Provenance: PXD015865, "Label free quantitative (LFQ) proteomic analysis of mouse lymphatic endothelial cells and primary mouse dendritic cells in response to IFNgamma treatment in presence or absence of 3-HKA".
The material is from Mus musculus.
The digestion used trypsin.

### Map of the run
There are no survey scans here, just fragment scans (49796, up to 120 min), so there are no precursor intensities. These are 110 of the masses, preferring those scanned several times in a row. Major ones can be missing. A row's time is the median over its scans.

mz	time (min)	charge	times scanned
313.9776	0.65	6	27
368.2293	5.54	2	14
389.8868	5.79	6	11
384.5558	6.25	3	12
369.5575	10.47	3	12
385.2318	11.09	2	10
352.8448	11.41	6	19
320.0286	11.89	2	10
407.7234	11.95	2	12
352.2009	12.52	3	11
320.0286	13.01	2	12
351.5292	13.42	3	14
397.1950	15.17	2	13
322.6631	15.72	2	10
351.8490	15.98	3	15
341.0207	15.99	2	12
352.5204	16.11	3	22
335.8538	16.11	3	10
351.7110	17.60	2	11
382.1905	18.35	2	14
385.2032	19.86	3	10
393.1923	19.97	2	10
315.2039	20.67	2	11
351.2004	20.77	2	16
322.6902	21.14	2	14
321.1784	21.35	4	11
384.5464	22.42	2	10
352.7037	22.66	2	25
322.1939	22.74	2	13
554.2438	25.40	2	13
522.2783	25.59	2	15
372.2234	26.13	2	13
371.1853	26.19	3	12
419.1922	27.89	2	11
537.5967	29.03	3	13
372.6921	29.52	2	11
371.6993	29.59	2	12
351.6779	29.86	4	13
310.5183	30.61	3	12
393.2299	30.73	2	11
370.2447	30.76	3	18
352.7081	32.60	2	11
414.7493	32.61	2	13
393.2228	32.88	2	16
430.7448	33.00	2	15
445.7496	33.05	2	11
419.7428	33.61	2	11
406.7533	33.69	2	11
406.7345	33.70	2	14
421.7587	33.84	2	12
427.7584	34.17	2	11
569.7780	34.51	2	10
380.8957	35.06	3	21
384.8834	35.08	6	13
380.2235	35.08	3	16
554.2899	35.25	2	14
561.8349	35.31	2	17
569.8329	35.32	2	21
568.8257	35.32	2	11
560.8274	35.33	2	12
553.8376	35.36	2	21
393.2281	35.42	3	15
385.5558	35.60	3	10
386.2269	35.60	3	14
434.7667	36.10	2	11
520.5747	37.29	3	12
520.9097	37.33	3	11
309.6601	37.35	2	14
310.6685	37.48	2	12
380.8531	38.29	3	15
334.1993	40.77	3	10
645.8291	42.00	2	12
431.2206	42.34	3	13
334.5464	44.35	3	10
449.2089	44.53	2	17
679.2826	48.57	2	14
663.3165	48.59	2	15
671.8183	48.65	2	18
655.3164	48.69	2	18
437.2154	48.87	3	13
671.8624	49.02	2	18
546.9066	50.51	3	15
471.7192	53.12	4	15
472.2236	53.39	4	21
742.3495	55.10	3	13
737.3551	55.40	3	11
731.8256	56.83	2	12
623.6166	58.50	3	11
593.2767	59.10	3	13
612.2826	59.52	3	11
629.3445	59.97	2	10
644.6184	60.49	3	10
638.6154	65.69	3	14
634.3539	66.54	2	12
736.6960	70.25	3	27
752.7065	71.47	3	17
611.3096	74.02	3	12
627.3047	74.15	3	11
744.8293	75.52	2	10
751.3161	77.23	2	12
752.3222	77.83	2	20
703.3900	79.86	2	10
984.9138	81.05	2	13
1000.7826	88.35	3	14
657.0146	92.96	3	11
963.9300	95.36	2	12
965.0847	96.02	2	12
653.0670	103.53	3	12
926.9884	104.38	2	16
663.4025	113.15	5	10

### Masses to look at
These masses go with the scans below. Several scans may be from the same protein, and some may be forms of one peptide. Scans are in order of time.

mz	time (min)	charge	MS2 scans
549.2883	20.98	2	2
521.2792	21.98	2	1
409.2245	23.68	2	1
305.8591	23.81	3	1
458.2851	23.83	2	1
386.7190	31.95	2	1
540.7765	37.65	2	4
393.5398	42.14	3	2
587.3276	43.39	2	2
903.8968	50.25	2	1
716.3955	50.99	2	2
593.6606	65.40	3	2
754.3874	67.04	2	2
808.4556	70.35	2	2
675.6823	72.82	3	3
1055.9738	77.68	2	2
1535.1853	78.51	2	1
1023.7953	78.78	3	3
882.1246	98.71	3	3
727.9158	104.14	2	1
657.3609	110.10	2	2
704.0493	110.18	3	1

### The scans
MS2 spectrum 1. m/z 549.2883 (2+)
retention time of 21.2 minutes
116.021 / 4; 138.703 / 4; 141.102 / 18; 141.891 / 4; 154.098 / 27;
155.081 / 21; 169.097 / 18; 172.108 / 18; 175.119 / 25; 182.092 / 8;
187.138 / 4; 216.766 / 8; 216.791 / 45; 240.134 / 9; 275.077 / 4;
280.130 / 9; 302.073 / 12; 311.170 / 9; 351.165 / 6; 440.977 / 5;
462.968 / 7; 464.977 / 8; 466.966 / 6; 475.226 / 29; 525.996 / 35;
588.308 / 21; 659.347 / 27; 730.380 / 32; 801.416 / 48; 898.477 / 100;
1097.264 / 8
Assignment: QAPAAALGQDR
Posterior probability: 0.99
Protein: Emerin (Emd, O08579)
Assignments:
m/z 141.10: int(AP-CO)
m/z 169.10: int(AP)
m/z 172.11: a2+
m/z 175.12: y1+
m/z 182.09: b2-H2O+
m/z 240.13: int(APA)
m/z 280.13: b3-NH3+
m/z 311.17: int(APAA)
m/z 351.17: b4-NH3+
m/z 475.23: y4+
m/z 588.31: y5+
m/z 659.35: y6+
m/z 730.38: y7+
m/z 801.42: y8+
m/z 898.48: y9+

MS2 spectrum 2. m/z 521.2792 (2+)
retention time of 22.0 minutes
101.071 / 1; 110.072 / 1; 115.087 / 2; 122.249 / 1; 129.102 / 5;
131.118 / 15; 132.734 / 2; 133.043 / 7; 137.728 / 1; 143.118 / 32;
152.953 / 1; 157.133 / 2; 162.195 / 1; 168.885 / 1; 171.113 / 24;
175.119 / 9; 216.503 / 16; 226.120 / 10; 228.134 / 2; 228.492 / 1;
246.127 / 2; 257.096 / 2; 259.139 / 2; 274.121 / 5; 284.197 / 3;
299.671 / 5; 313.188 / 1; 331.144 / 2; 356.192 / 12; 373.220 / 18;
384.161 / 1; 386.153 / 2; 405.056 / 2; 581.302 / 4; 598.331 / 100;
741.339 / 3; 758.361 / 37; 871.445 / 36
Assignment: AVLC[+57.0215]PQPTR
Posterior probability: 0.99
Protein: Ras-related C3 botulinum toxin substrate 2 (Rac2, Q05144)
Assignments:
m/z 101.07: Imm-Q
m/z 133.04: Imm-C(cam)
m/z 143.12: a2+
m/z 171.11: b2+
m/z 175.12: y1+
m/z 226.12: int(PQ)
m/z 246.13: int(LC[+57.0215]-CO)
m/z 259.14: y2-NH3+
m/z 274.12: int(LC[+57.0215])
m/z 284.20: b3+
m/z 299.67: y5++
m/z 356.19: y3-NH3+
m/z 373.22: y3+
m/z 581.30: y5-NH3+
m/z 598.33: y5+
m/z 741.34: y6-NH3+
m/z 758.36: y6+
m/z 871.45: y7+

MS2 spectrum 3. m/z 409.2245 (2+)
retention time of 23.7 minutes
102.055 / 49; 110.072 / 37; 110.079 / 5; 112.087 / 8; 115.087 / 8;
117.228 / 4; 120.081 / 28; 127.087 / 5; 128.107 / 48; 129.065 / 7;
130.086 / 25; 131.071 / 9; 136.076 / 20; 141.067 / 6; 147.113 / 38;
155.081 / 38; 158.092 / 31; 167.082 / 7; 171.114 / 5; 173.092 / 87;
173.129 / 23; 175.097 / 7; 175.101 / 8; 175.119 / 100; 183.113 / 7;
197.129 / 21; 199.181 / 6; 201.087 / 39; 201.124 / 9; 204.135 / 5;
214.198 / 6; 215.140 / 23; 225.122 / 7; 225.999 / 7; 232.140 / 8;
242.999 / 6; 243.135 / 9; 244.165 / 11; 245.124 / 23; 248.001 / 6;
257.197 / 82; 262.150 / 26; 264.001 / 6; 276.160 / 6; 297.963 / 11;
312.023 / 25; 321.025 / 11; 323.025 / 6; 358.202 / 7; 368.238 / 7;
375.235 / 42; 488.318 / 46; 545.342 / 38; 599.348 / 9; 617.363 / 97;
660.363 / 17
Assignment: AEELLSR
Posterior probability: 0.98
Protein: Phosphatidylinositol 3,4,5-trisphosphate 5-phosphatase 1 (Inpp5d, Q9ES52)
Assignments:
m/z 102.06: Imm-E
m/z 112.09: Imm-R-NH3
m/z 158.09: y1-NH3+
m/z 173.09: a2+
m/z 173.13: int(LS-CO)
m/z 175.12: y1+
m/z 183.11: int(LS-H2O)
m/z 201.09: b2+
m/z 201.12: int(LS)
m/z 215.14: int(EL-CO)
m/z 225.12: int(EL-H2O)
m/z 243.14: int(EL)
m/z 245.12: y2-NH3+
m/z 262.15: y2+
m/z 375.24: y3+
m/z 488.32: y4+
m/z 599.35: y5-H2O+
m/z 617.36: y5+

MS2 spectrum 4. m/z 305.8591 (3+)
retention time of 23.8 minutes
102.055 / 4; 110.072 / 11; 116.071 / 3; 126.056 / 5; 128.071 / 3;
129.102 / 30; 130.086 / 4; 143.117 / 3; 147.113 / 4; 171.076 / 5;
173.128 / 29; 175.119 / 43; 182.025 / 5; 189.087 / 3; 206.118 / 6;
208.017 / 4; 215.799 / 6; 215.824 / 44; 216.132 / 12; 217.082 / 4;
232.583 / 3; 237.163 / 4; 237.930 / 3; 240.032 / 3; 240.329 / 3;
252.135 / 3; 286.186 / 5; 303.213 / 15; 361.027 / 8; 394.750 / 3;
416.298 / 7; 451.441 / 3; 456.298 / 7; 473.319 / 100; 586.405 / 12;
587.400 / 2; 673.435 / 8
Assignment: IESIGLKR
Posterior probability: 0.99
Protein: PRA1 family protein 2 (Praf2, Q9JIG8)
Assignments:
m/z 102.06: Imm-E
m/z 175.12: y1+
m/z 189.09: int(ES-CO)
m/z 217.08: int(ES)
m/z 237.16: y4++
m/z 286.19: y2-NH3+
m/z 303.21: y2+
m/z 416.30: y3+
m/z 456.30: y4-NH3+
m/z 473.32: y4+
m/z 586.41: y5+
m/z 673.44: y6+

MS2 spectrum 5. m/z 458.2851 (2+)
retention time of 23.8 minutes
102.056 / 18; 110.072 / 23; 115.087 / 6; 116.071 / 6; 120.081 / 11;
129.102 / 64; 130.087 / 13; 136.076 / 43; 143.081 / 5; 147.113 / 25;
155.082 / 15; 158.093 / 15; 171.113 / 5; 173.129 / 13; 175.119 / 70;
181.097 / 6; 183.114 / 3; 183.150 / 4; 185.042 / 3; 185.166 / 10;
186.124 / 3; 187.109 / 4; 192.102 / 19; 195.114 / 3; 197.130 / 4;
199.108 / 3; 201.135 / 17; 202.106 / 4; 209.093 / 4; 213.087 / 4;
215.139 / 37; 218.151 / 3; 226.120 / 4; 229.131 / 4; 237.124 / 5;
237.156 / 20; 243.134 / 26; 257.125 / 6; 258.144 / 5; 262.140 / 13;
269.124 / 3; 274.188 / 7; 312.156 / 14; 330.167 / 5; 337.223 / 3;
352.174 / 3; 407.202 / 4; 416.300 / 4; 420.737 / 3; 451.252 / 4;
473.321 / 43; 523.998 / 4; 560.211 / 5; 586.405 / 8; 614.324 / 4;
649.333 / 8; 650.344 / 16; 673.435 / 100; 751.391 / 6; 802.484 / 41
Same neutral mass as scan 4, at another charge and at about the same time. Recurring here: scan 4's y1+, y3+, y4+, y5+ and y6+.
Assignment: IESIGLKR
Posterior probability: 0.99
Protein: PRA1 family protein 2 (Praf2, Q9JIG8)
Assignments:
m/z 102.06: Imm-E
m/z 158.09: y1-NH3+
m/z 171.11: int(IG)
m/z 175.12: y1+
m/z 215.14: a2+
m/z 243.13: b2+
m/z 258.14: int(SIG)
m/z 312.16: b3-H2O+
m/z 330.17: b3+
m/z 337.22: y6++
m/z 416.30: y3+
m/z 473.32: y4+
m/z 586.41: y5+
m/z 673.44: y6+
m/z 802.48: y7+

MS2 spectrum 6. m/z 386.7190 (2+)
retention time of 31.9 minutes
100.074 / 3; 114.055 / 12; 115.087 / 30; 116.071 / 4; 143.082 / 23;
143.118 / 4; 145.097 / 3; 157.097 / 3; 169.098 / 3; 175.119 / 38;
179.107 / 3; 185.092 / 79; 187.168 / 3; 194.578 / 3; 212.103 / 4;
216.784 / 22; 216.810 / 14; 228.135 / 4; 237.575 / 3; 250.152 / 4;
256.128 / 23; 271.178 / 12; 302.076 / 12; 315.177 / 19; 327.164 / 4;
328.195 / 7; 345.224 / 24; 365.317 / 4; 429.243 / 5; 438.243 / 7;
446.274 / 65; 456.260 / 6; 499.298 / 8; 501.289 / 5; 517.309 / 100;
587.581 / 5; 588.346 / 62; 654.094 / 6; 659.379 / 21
Assignment: [+42.0106]-AAAATGLR
Posterior probability: 0.99
Protein: NADH dehydrogenase [ubiquinone] 1 alpha subcomplex subunit 6 (Ndufa6, Q9CQZ5)
Assignments:
m/z 114.06: b1+
m/z 115.09: int(AA-CO)
m/z 143.08: int(AA)
m/z 157.10: a2+
m/z 175.12: y1+
m/z 185.09: b2+
m/z 228.14: a3+
m/z 250.15: y5-H2O++
m/z 256.13: b3+
m/z 271.18: y2-NH3+
m/z 327.16: b4+
m/z 328.20: y3-NH3+
m/z 345.22: y3+
m/z 429.24: y4-NH3+
m/z 446.27: y4+
m/z 499.30: y5-H2O+
m/z 517.31: y5+
m/z 588.35: y6+
m/z 659.38: y7+

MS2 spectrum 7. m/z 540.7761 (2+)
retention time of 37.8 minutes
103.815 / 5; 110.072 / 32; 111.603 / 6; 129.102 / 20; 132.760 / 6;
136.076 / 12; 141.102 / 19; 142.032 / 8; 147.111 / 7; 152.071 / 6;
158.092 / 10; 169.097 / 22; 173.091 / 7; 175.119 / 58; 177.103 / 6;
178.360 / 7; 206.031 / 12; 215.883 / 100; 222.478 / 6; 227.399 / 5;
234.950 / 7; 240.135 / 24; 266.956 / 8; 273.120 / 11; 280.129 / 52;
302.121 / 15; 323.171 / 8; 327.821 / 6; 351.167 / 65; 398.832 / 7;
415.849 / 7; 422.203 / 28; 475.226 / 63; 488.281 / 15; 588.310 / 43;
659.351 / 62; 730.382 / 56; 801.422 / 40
Compared with scan 1, the neutral mass is about 17.02 Da lighter. Recurring here: that scan's y1+, y4+, y5+, y6+, y7+ and y8+.
Assignment: [-17.0265]-QAPAAALGQDR
Posterior probability: 0.99
Protein: Emerin (Emd, O08579)
Assignments:
m/z 141.10: int(AP-CO)
m/z 158.09: y1-NH3+
m/z 169.10: int(AP)
m/z 175.12: y1+
m/z 240.14: int(APA)
m/z 273.12: y2-NH3+
m/z 280.13: b3+
m/z 323.17: a4+
m/z 351.17: b4+
m/z 422.20: b5+
m/z 475.23: y4+
m/z 588.31: y5+
m/z 659.35: y6+
m/z 730.38: y7+
m/z 801.42: y8+

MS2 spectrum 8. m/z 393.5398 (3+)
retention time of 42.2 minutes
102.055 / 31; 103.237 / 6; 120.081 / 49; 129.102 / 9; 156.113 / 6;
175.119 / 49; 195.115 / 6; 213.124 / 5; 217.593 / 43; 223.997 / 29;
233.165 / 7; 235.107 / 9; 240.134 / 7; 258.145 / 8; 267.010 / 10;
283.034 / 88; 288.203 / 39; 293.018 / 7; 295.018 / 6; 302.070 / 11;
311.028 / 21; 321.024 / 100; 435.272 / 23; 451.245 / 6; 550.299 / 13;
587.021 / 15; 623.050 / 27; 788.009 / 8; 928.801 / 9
Assignment: KELEEDFIR
Posterior probability: 0.99
Protein: Coactosin-like protein (Cotl1, Q9CQI6)
Assignments:
m/z 102.06: Imm-E
m/z 120.08: Imm-F
m/z 175.12: y1+
m/z 240.13: b2-H2O+
m/z 258.15: b2+
m/z 288.20: y2+
m/z 435.27: y3+
m/z 550.30: y4+

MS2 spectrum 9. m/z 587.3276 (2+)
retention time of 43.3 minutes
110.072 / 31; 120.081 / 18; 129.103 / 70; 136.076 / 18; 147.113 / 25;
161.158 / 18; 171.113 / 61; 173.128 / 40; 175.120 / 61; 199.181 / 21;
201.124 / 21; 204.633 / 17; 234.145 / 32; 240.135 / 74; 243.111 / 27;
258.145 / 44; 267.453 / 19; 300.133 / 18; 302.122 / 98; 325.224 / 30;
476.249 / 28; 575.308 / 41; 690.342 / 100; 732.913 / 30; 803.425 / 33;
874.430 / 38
Assignment: IGSLIDVNQSK
Posterior probability: 0.99
Protein: Protein mago nashi homolog 2 (Magohb, Q9CQL1) (or a close relative)
Assignments:
m/z 129.10: y1-H2O+
m/z 147.11: y1+
m/z 171.11: b2+
m/z 173.13: int(SL-CO)
m/z 201.12: int(SL)
m/z 234.15: y2+
m/z 240.14: b3-H2O+
m/z 243.11: int(NQ)
m/z 258.15: b3+
m/z 476.25: y4+
m/z 690.34: y6+
m/z 803.43: y7+

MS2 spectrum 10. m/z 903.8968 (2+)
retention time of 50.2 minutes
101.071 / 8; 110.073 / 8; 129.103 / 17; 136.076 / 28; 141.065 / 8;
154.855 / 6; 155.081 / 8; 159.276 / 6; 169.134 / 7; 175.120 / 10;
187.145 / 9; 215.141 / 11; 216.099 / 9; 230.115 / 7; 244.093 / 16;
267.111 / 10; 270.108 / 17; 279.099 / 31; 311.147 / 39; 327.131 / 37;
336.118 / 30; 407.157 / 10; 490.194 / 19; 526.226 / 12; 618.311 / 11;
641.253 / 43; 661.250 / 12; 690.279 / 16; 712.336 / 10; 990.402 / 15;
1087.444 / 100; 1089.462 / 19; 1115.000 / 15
Assignment: YDGATIVPGDQGADYQH
Posterior probability: 0.90
Protein: Coactosin-like protein (Cotl1, Q9CQI6)
Assignments:
m/z 101.07: Imm-Q
m/z 110.07: Imm-H
m/z 136.08: Imm-Y
m/z 155.08: int(PG)
m/z 187.15: int(TI-CO)
m/z 215.14: int(TI)
m/z 216.10: int(DQ-CO)
m/z 230.12: int(GAT)
m/z 244.09: int(DQ)
m/z 267.11: y2-NH3+
m/z 270.11: int(PGD)
m/z 279.10: b2+
m/z 336.12: b3+
m/z 407.16: b4+
m/z 490.19: b5-H2O+
m/z 526.23: int(PGDQGA)
m/z 690.28: y6+
m/z 990.40: y9+
m/z 1087.44: y10+

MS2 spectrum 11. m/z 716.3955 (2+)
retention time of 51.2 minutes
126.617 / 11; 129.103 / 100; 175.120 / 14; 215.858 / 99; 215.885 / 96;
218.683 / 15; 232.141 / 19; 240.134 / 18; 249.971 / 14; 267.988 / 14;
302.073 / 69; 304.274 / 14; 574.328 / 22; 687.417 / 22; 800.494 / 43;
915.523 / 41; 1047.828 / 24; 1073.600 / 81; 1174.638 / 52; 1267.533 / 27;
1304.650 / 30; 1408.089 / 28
Assignment: KETSADILTQIGR
Posterior probability: 0.99
Protein: Voltage-gated monoatomic cation channel TMEM109 (Tmem109, Q3UBX0)
Assignments:
m/z 175.12: y1+
m/z 232.14: y2+
m/z 240.13: b2-H2O+
m/z 574.33: y5+
m/z 687.42: y6+
m/z 800.49: y7+
m/z 915.52: y8+
m/z 1073.60: y10+
m/z 1174.64: y11+

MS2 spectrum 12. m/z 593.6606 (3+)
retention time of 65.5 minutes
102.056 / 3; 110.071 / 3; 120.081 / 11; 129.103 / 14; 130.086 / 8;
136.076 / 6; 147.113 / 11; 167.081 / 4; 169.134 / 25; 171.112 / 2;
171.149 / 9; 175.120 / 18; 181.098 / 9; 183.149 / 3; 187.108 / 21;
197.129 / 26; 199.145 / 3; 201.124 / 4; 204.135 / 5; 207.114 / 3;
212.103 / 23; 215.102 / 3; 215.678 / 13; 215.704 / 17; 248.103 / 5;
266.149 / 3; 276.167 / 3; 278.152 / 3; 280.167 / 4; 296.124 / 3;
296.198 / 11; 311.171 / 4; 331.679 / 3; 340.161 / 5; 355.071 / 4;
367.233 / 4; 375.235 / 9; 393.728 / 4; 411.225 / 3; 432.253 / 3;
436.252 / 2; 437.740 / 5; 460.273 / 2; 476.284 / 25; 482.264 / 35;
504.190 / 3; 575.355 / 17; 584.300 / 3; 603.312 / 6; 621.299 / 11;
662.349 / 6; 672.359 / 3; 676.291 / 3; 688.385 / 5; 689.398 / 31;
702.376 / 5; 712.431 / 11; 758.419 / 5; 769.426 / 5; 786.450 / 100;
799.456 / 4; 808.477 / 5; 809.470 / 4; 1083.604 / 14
Assignment: DVPVVADPTVPNVTVTR
Posterior probability: 0.99
Protein: Rho GDP-dissociation inhibitor 2 (Arhgdib, Q61599)
Assignments:
m/z 169.13: int(VP-CO)
m/z 171.11: int(VA)
m/z 171.15: int(VV-CO)
m/z 175.12: y1+
m/z 187.11: a2+
m/z 197.13: int(VP)
m/z 199.15: int(VV)
m/z 201.12: int(TV)
m/z 212.10: int(PN)
m/z 215.10: b2+
m/z 276.17: y2+
m/z 296.20: int(VPV)
m/z 311.17: int(VPN)
m/z 367.23: int(PVVA)
m/z 375.24: y3+
m/z 393.73: y7++
m/z 411.23: b4+
m/z 476.28: y4+
m/z 482.26: int(PVVAD)
m/z 575.36: y5+
m/z 689.40: y6+
m/z 769.43: y7-NH3+
m/z 786.45: y7+
m/z 1083.60: y10+

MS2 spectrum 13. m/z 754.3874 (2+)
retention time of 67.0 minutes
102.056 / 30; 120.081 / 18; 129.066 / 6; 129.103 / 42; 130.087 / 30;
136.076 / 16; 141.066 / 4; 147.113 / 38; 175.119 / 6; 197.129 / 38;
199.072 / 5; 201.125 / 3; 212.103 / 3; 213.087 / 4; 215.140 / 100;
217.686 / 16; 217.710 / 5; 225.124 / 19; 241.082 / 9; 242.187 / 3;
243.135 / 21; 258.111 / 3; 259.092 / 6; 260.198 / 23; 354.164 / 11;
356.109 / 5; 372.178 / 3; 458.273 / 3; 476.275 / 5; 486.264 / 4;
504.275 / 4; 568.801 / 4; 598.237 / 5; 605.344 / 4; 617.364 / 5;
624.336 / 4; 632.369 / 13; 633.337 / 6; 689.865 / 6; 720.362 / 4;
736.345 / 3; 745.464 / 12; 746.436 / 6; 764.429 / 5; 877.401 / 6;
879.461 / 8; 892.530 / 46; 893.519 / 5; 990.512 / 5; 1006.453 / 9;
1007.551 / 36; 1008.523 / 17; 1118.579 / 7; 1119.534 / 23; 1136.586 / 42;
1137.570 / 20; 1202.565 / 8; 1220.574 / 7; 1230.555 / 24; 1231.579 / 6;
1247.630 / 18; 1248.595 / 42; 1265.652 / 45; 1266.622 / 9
Assignment: ELEEDFIRSELK
Posterior probability: 0.99
Protein: Coactosin-like protein (Cotl1, Q9CQI6)
Assignments:
m/z 102.06: a1+
m/z 120.08: Imm-F
m/z 129.10: y1-H2O+
m/z 130.09: y1-NH3+
m/z 147.11: y1+
m/z 215.14: a2+
m/z 225.12: b2-H2O+
m/z 241.08: int(EE-H2O)
m/z 242.19: y2-H2O+
m/z 243.14: b2+
m/z 259.09: int(EE)
m/z 260.20: y2+
m/z 354.16: b3-H2O+
m/z 372.18: b3+
m/z 476.28: y4+
m/z 504.28: y8++
m/z 568.80: y9++
m/z 598.24: b5-H2O+
m/z 632.37: y5+
m/z 689.87: y11++
m/z 745.46: y6+
m/z 892.53: y7+
m/z 990.51: y8-NH3+
m/z 1007.55: y8+
m/z 1118.58: y9-H2O+
m/z 1119.53: b9+
m/z 1136.59: y9+
m/z 1220.57: a10+
m/z 1230.56: b10-H2O+
m/z 1247.63: y10-H2O+
m/z 1248.60: b10+
m/z 1265.65: y10+

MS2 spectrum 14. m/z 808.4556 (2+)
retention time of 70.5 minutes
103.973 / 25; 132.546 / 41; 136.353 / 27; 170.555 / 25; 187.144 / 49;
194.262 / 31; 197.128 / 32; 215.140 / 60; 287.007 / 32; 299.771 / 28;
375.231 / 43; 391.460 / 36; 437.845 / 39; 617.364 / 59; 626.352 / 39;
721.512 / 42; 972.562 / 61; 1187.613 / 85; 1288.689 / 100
Assignment: LTITSQNLQLESLR
Posterior probability: 0.90
Protein: H-2 class II histocompatibility antigen gamma chain (Cd74, P04441)
Assignments:
m/z 187.14: a2+
m/z 197.13: b2-H2O+
m/z 215.14: b2+
m/z 617.36: y5+
m/z 626.35: b6-H2O+
m/z 1288.69: y11+

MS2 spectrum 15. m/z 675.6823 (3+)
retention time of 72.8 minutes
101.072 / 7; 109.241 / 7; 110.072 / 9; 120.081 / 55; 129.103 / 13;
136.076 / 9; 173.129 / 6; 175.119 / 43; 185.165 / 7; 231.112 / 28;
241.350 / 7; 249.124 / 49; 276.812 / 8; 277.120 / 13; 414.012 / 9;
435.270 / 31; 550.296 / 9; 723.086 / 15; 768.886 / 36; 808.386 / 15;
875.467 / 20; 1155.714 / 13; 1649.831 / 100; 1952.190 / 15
Relative to scan 8, this peptide measures about 846.43 Da heavier. Recurring here: that scan's y1+, y3+ and y4+.
Assignment: EFVISDRKELEEDFIR
Posterior probability: 0.90
Protein: Coactosin-like protein (Cotl1, Q9CQI6)
Assignments:
m/z 120.08: Imm-F
m/z 175.12: y1+
m/z 249.12: a2+
m/z 277.12: b2+
m/z 435.27: y3+
m/z 550.30: y4+
m/z 768.89: y12++
m/z 808.39: y6+
m/z 1649.83: y13+

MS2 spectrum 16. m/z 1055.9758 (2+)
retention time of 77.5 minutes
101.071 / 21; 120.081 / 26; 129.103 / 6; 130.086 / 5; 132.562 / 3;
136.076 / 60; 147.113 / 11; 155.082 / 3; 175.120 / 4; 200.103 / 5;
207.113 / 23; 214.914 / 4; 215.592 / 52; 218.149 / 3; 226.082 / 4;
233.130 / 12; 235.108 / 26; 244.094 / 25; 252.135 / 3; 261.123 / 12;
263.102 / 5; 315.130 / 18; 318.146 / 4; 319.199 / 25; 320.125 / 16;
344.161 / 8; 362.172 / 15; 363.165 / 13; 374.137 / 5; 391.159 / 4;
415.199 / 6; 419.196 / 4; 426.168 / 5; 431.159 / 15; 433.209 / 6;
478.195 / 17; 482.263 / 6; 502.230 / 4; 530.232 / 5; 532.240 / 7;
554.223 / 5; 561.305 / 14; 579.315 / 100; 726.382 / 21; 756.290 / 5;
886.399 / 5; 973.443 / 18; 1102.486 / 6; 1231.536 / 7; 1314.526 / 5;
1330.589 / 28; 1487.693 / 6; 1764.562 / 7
Assignment: YAQDFGVVEESC[+57.0215]FPYTAK
Posterior probability: 0.99
Protein: Dipeptidyl peptidase 1 (Ctsc, P97821)
Assignments:
m/z 101.07: Imm-Q
m/z 120.08: Imm-F
m/z 129.10: y1-H2O+
m/z 130.09: y1-NH3+
m/z 136.08: Imm-Y
m/z 147.11: y1+
m/z 200.10: int(AQ)
m/z 207.11: a2+
m/z 218.15: y2+
m/z 233.13: int(PY-CO)
m/z 235.11: b2+
m/z 244.09: int(QD)
m/z 261.12: int(PY)
m/z 263.10: int(DF)
m/z 315.13: int(AQD)
m/z 319.20: y3+
m/z 320.13: int(DFG)
m/z 344.16: int(PYT-H2O)
m/z 362.17: int(PYT)
m/z 363.17: b3+
m/z 391.16: int(QDF)
m/z 419.20: int(DFGV)
m/z 433.21: int(PYTA)
m/z 478.20: b4+
m/z 482.26: y4+
m/z 561.31: y5-H2O+
m/z 579.32: y5+
m/z 726.38: y6+
m/z 886.40: y7+
m/z 973.44: y8+
m/z 1102.49: y9+
m/z 1231.54: y10+
m/z 1330.59: y11+

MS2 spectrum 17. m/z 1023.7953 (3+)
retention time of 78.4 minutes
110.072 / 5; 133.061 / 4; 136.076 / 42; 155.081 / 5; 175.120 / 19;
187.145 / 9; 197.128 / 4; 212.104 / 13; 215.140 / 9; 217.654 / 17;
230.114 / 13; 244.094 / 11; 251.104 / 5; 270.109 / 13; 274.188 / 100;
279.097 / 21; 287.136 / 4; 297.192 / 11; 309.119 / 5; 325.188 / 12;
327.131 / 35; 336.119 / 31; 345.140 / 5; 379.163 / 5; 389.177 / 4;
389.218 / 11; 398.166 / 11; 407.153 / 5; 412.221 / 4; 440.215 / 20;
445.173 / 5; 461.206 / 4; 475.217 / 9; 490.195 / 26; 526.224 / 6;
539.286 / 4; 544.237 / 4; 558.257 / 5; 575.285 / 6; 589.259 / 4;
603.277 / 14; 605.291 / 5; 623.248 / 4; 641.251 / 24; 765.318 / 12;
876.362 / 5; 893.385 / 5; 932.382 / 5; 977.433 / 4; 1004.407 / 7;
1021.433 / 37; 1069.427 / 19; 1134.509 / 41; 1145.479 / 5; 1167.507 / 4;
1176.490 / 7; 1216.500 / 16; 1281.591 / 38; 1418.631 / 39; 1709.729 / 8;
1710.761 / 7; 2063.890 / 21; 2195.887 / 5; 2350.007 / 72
Compared with scan 10, this peptide measures about 1262.59 Da heavier. Shared peaks include that scan's b2+, b3+ and b4+. Shifted by that mass: scan 10's y10+ to 2350.01 (y20+ here).
Assignment: YDGATIVPGDQGADYQHFIQQC[+57.0215]TDDVR
Posterior probability: 0.99
Protein: Coactosin-like protein (Cotl1, Q9CQI6)
Assignments:
m/z 110.07: Imm-H
m/z 136.08: Imm-Y
m/z 155.08: int(PG)
m/z 175.12: y1+
m/z 187.15: int(TI-CO)
m/z 197.13: int(VP)
m/z 212.10: int(GAT-H2O)
m/z 215.14: int(TI)
m/z 230.11: int(GAT)
m/z 244.09: int(DQ)
m/z 251.10: a2+
m/z 270.11: int(PGD)
m/z 274.19: y2+
m/z 279.10: b2+
m/z 336.12: b3+
m/z 345.14: int(DGAT)
m/z 379.16: a4+
m/z 389.22: y3+
m/z 398.17: int(PGDQ)
m/z 407.15: b4+
m/z 490.20: b5-H2O+
m/z 526.22: int(PGDQGA)
m/z 603.28: b6-H2O+
m/z 605.29: y5+
m/z 765.32: y6+
m/z 876.36: y7-NH3+
m/z 893.39: y7+
m/z 1004.41: y8-NH3+
m/z 1021.43: y8+
m/z 1134.51: y9+
m/z 1281.59: y10+
m/z 1418.63: y11+
m/z 2063.89: y17-NH3+
m/z 2350.01: y20+

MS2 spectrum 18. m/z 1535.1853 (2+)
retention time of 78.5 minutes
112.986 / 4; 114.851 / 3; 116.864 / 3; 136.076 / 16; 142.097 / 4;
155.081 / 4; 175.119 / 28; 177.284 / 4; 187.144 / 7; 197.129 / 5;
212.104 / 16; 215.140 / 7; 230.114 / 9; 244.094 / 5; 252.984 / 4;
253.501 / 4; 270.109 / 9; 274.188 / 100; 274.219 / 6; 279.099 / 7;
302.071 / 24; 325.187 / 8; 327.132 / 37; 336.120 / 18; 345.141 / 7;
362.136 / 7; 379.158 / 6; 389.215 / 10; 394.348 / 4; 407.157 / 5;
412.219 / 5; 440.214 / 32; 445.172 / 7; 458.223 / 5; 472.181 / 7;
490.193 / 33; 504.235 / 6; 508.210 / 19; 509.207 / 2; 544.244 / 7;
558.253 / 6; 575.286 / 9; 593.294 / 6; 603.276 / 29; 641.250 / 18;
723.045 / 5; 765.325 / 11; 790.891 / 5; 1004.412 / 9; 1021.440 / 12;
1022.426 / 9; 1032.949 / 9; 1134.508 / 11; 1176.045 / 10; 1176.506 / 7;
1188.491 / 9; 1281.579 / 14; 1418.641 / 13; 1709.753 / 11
Same neutral mass as scan 17, at another charge and at about the same time. Recurring here: scan 17's y1+, y2+, y3+, y6+, y8+, y9+, y10+ and y11+.
Assignment: YDGATIVPGDQGADYQHFIQQC[+57.0215]TDDVR
Posterior probability: 0.99
Protein: Coactosin-like protein (Cotl1, Q9CQI6)
Assignments:
m/z 136.08: Imm-Y
m/z 155.08: int(PG)
m/z 175.12: y1+
m/z 187.14: int(TI-CO)
m/z 197.13: int(VP)
m/z 212.10: int(GAT-H2O)
m/z 215.14: int(TI)
m/z 230.11: int(GAT)
m/z 244.09: int(DQ)
m/z 270.11: int(PGD)
m/z 274.19: y2+
m/z 279.10: b2+
m/z 336.12: b3+
m/z 345.14: int(DGAT)
m/z 389.22: y3+
m/z 407.16: b4+
m/z 490.19: b5-H2O+
m/z 504.24: y4+
m/z 508.21: b5+
m/z 603.28: b6-H2O+
m/z 765.33: y6+
m/z 1004.41: y8-NH3+
m/z 1021.44: y8+
m/z 1134.51: y9+
m/z 1281.58: y10+
m/z 1418.64: y11+
m/z 1709.75: y13+

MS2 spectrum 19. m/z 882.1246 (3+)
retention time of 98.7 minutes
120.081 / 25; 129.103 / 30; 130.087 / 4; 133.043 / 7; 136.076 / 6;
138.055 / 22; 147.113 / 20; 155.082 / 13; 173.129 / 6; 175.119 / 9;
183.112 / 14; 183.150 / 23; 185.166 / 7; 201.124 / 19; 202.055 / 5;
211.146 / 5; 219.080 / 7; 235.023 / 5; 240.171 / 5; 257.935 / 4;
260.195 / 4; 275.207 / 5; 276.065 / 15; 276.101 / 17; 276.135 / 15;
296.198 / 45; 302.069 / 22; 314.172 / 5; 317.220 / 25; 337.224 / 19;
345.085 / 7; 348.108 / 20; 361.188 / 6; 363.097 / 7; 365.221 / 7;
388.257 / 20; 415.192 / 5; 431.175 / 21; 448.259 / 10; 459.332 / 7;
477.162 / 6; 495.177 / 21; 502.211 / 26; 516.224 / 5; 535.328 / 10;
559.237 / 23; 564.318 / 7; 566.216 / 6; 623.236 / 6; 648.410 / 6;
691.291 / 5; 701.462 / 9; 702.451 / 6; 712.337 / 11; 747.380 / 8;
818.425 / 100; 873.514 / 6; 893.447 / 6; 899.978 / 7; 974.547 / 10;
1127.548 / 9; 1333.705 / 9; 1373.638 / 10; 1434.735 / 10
Assignment: LSLVC[+57.0215]DSAPGPITMDLTGDLEALKK
Posterior probability: 0.90
Protein: Rho GDP-dissociation inhibitor 2 (Arhgdib, Q61599)
Assignments:
m/z 129.10: y1-H2O+
m/z 130.09: y1-NH3+
m/z 133.04: Imm-C(cam)
m/z 147.11: y1+
m/z 173.13: a2+
m/z 183.11: b2-H2O+
m/z 201.12: b2+
m/z 275.21: y2+
m/z 296.20: b3-H2O+
m/z 314.17: int(LEA)
m/z 345.09: int(C[+57.0215]DS-H2O)
m/z 363.10: int(C[+57.0215]DS)
m/z 365.22: int(PGPI)
m/z 459.33: y4+
m/z 701.46: y6+
m/z 873.51: y8+
m/z 899.98: y17++
m/z 974.55: y9+
m/z 1333.71: y12+
m/z 1434.74: y13+

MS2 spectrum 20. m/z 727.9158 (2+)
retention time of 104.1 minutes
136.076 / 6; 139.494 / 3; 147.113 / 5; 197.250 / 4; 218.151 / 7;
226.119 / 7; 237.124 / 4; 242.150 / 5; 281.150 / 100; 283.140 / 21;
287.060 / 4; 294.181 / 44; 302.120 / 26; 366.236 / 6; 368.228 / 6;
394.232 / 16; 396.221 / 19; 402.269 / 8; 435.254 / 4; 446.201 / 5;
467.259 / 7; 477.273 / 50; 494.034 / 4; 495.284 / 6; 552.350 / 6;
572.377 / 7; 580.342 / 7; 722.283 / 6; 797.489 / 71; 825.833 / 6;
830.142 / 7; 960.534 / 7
Assignment: PQGLALAKDIDSVK
Posterior probability: 0.80
Close rivals: anything else, 0.20
Protein: Ras-related C3 botulinum toxin substrate 2 (Rac2, Q05144), if the peptide is right
Assignments:
m/z 147.11: y1+
m/z 226.12: b2+
m/z 283.14: b3+
m/z 368.23: a4+
m/z 396.22: b4+
m/z 467.26: b5+
m/z 495.28: b10-H2O++
m/z 552.35: a6+
m/z 580.34: b6+

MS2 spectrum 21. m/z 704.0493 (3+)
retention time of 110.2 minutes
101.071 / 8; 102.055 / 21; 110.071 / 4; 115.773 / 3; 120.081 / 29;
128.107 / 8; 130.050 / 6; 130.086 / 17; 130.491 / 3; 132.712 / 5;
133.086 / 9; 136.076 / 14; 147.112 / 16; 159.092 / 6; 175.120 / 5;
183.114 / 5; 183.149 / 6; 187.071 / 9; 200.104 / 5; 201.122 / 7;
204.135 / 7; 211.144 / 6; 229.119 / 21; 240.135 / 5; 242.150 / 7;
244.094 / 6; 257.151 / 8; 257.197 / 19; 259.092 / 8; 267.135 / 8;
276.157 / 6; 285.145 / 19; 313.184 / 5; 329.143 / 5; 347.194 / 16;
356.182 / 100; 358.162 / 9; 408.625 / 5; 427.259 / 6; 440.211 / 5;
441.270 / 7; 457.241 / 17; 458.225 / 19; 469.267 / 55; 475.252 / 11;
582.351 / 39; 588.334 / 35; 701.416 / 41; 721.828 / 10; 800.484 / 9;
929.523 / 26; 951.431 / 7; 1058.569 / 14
Assignment: [+42.0106]-LEALLQGGEVEEVILQAEK
Posterior probability: 0.90
Protein: NADH dehydrogenase [ubiquinone] 1 alpha subcomplex subunit 5 (Ndufa5, Q9CPP6)
Assignments:
m/z 101.07: Imm-Q
m/z 102.06: Imm-E
m/z 128.11: a1+
m/z 130.09: y1-NH3+
m/z 147.11: y1+
m/z 187.07: int(GE)
m/z 200.10: int(QA)
m/z 201.12: int(EV-CO)
m/z 229.12: int(EV)
m/z 242.15: int(LQ)
m/z 244.09: int(GGE)
m/z 257.15: a2+
m/z 259.09: int(EE)
m/z 267.14: b2-H2O+
m/z 276.16: y2+
m/z 285.15: b2+
m/z 329.14: int(QAE)
m/z 347.19: y3+
m/z 356.18: b3+
m/z 358.16: int(EVE)
m/z 441.27: a4+
m/z 457.24: y4-H2O+
m/z 458.23: y4-NH3+
m/z 469.27: b4+
m/z 475.25: y4+
m/z 582.35: b5+
m/z 588.33: y5+
m/z 701.42: y6+
m/z 800.48: y7+
m/z 929.52: y8+
m/z 1058.57: y9+

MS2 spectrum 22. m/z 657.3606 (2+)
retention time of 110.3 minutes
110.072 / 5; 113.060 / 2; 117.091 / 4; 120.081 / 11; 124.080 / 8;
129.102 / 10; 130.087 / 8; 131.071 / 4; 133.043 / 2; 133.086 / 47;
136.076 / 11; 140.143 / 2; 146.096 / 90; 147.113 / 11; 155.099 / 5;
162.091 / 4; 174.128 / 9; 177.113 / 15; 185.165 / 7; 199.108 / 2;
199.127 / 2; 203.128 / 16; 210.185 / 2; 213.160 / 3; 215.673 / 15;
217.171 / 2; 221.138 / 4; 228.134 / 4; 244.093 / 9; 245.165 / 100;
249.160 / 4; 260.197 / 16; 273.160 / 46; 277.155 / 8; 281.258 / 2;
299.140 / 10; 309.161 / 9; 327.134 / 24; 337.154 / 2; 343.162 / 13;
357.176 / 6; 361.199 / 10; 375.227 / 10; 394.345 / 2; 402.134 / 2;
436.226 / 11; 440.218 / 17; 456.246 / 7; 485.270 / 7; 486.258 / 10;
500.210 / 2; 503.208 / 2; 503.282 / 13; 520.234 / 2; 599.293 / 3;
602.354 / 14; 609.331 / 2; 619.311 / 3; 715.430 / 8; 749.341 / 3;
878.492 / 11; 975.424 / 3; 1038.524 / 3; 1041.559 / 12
Assignment: [+26.0157]-VFYYLVQDLK
Posterior probability: 0.85
Close rivals: anything else, 0.15
Protein: Protein mago nashi homolog 2 (Magohb, Q9CQL1) (or a close relative)
Assignments:
m/z 120.08: Imm-F
m/z 129.10: y1-H2O+
m/z 130.09: y1-NH3+
m/z 136.08: Imm-Y
m/z 147.11: y1+
m/z 185.17: int(LV-CO)
m/z 213.16: int(LV)
m/z 228.13: int(VQ)
m/z 244.09: int(QD)
m/z 245.17: a2+
m/z 249.16: int(YL-CO)
m/z 260.20: y2+
m/z 273.16: b2+
m/z 277.16: int(YL)
m/z 299.14: int(YY-CO)
m/z 327.13: int(YY)
m/z 343.16: int(VQD)
m/z 357.18: int(QDL)
m/z 375.23: y3+
m/z 436.23: b3+
m/z 440.22: int(YYL)
m/z 456.25: int(LVQD)
m/z 485.27: y4-H2O+
m/z 486.26: y4-NH3+
m/z 503.28: y4+
m/z 599.29: b4+
m/z 602.35: y5+
m/z 715.43: y6+
m/z 878.49: y7+
m/z 1041.56: y8+

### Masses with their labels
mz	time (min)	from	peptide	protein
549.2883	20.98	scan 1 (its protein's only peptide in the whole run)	QAPAAALGQDR	Emd (rests on one peptide)
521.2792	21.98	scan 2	AVLC[+57.0215]PQPTR	Rac2
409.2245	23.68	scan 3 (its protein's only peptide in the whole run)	AEELLSR	Inpp5d (rests on one peptide)
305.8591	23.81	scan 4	IESIGLKR	Praf2
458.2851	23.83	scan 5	IESIGLKR	Praf2
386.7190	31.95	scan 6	[+42.0106]-AAAATGLR	Ndufa6
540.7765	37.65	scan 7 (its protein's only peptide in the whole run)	[-17.0265]-QAPAAALGQDR	Emd (rests on one peptide)
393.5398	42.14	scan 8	KELEEDFIR	Cotl1
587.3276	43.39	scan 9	IGSLIDVNQSK	Magohb (or a close relative)
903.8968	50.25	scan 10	YDGATIVPGDQGADYQH	Cotl1
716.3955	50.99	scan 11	KETSADILTQIGR	Tmem109
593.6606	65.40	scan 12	DVPVVADPTVPNVTVTR	Arhgdib
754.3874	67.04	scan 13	ELEEDFIRSELK	Cotl1
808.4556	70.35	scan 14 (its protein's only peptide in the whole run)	LTITSQNLQLESLR	Cd74 (rests on one peptide)
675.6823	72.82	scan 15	EFVISDRKELEEDFIR	Cotl1
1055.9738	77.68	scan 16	YAQDFGVVEESC[+57.0215]FPYTAK	Ctsc
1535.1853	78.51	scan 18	YDGATIVPGDQGADYQHFIQQC[+57.0215]TDDVR	Cotl1
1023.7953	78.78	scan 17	YDGATIVPGDQGADYQHFIQQC[+57.0215]TDDVR	Cotl1
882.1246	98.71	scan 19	LSLVC[+57.0215]DSAPGPITMDLTGDLEALKK	Arhgdib
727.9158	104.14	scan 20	PQGLALAKDIDSVK (uncertain)	Rac2, if the peptide is right
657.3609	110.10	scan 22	[+26.0157]-VFYYLVQDLK	Magohb (or a close relative)
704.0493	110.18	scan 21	[+42.0106]-LEALLQGGEVEEVILQAEK	Ndufa5

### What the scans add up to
- Scans 8, 10, 13, 15, 17 and 18: 5 peptides of Coactosin-like protein (Cotl1, Q9CQI6). These scans cover residues 31-57 and 111-130 of its 142 residues.
- Scans 9 and 22: 2 peptides of Protein mago nashi homolog 2 (Magohb, Q9CQL1). These scans cover residues 104-114 and 121-130 of its 146 residues. Each could also come from a close relative.
- Scans 12 and 19: 2 peptides of Rho GDP-dissociation inhibitor 2 (Arhgdib, Q61599). These scans cover residues 54-95 of its 200 residues.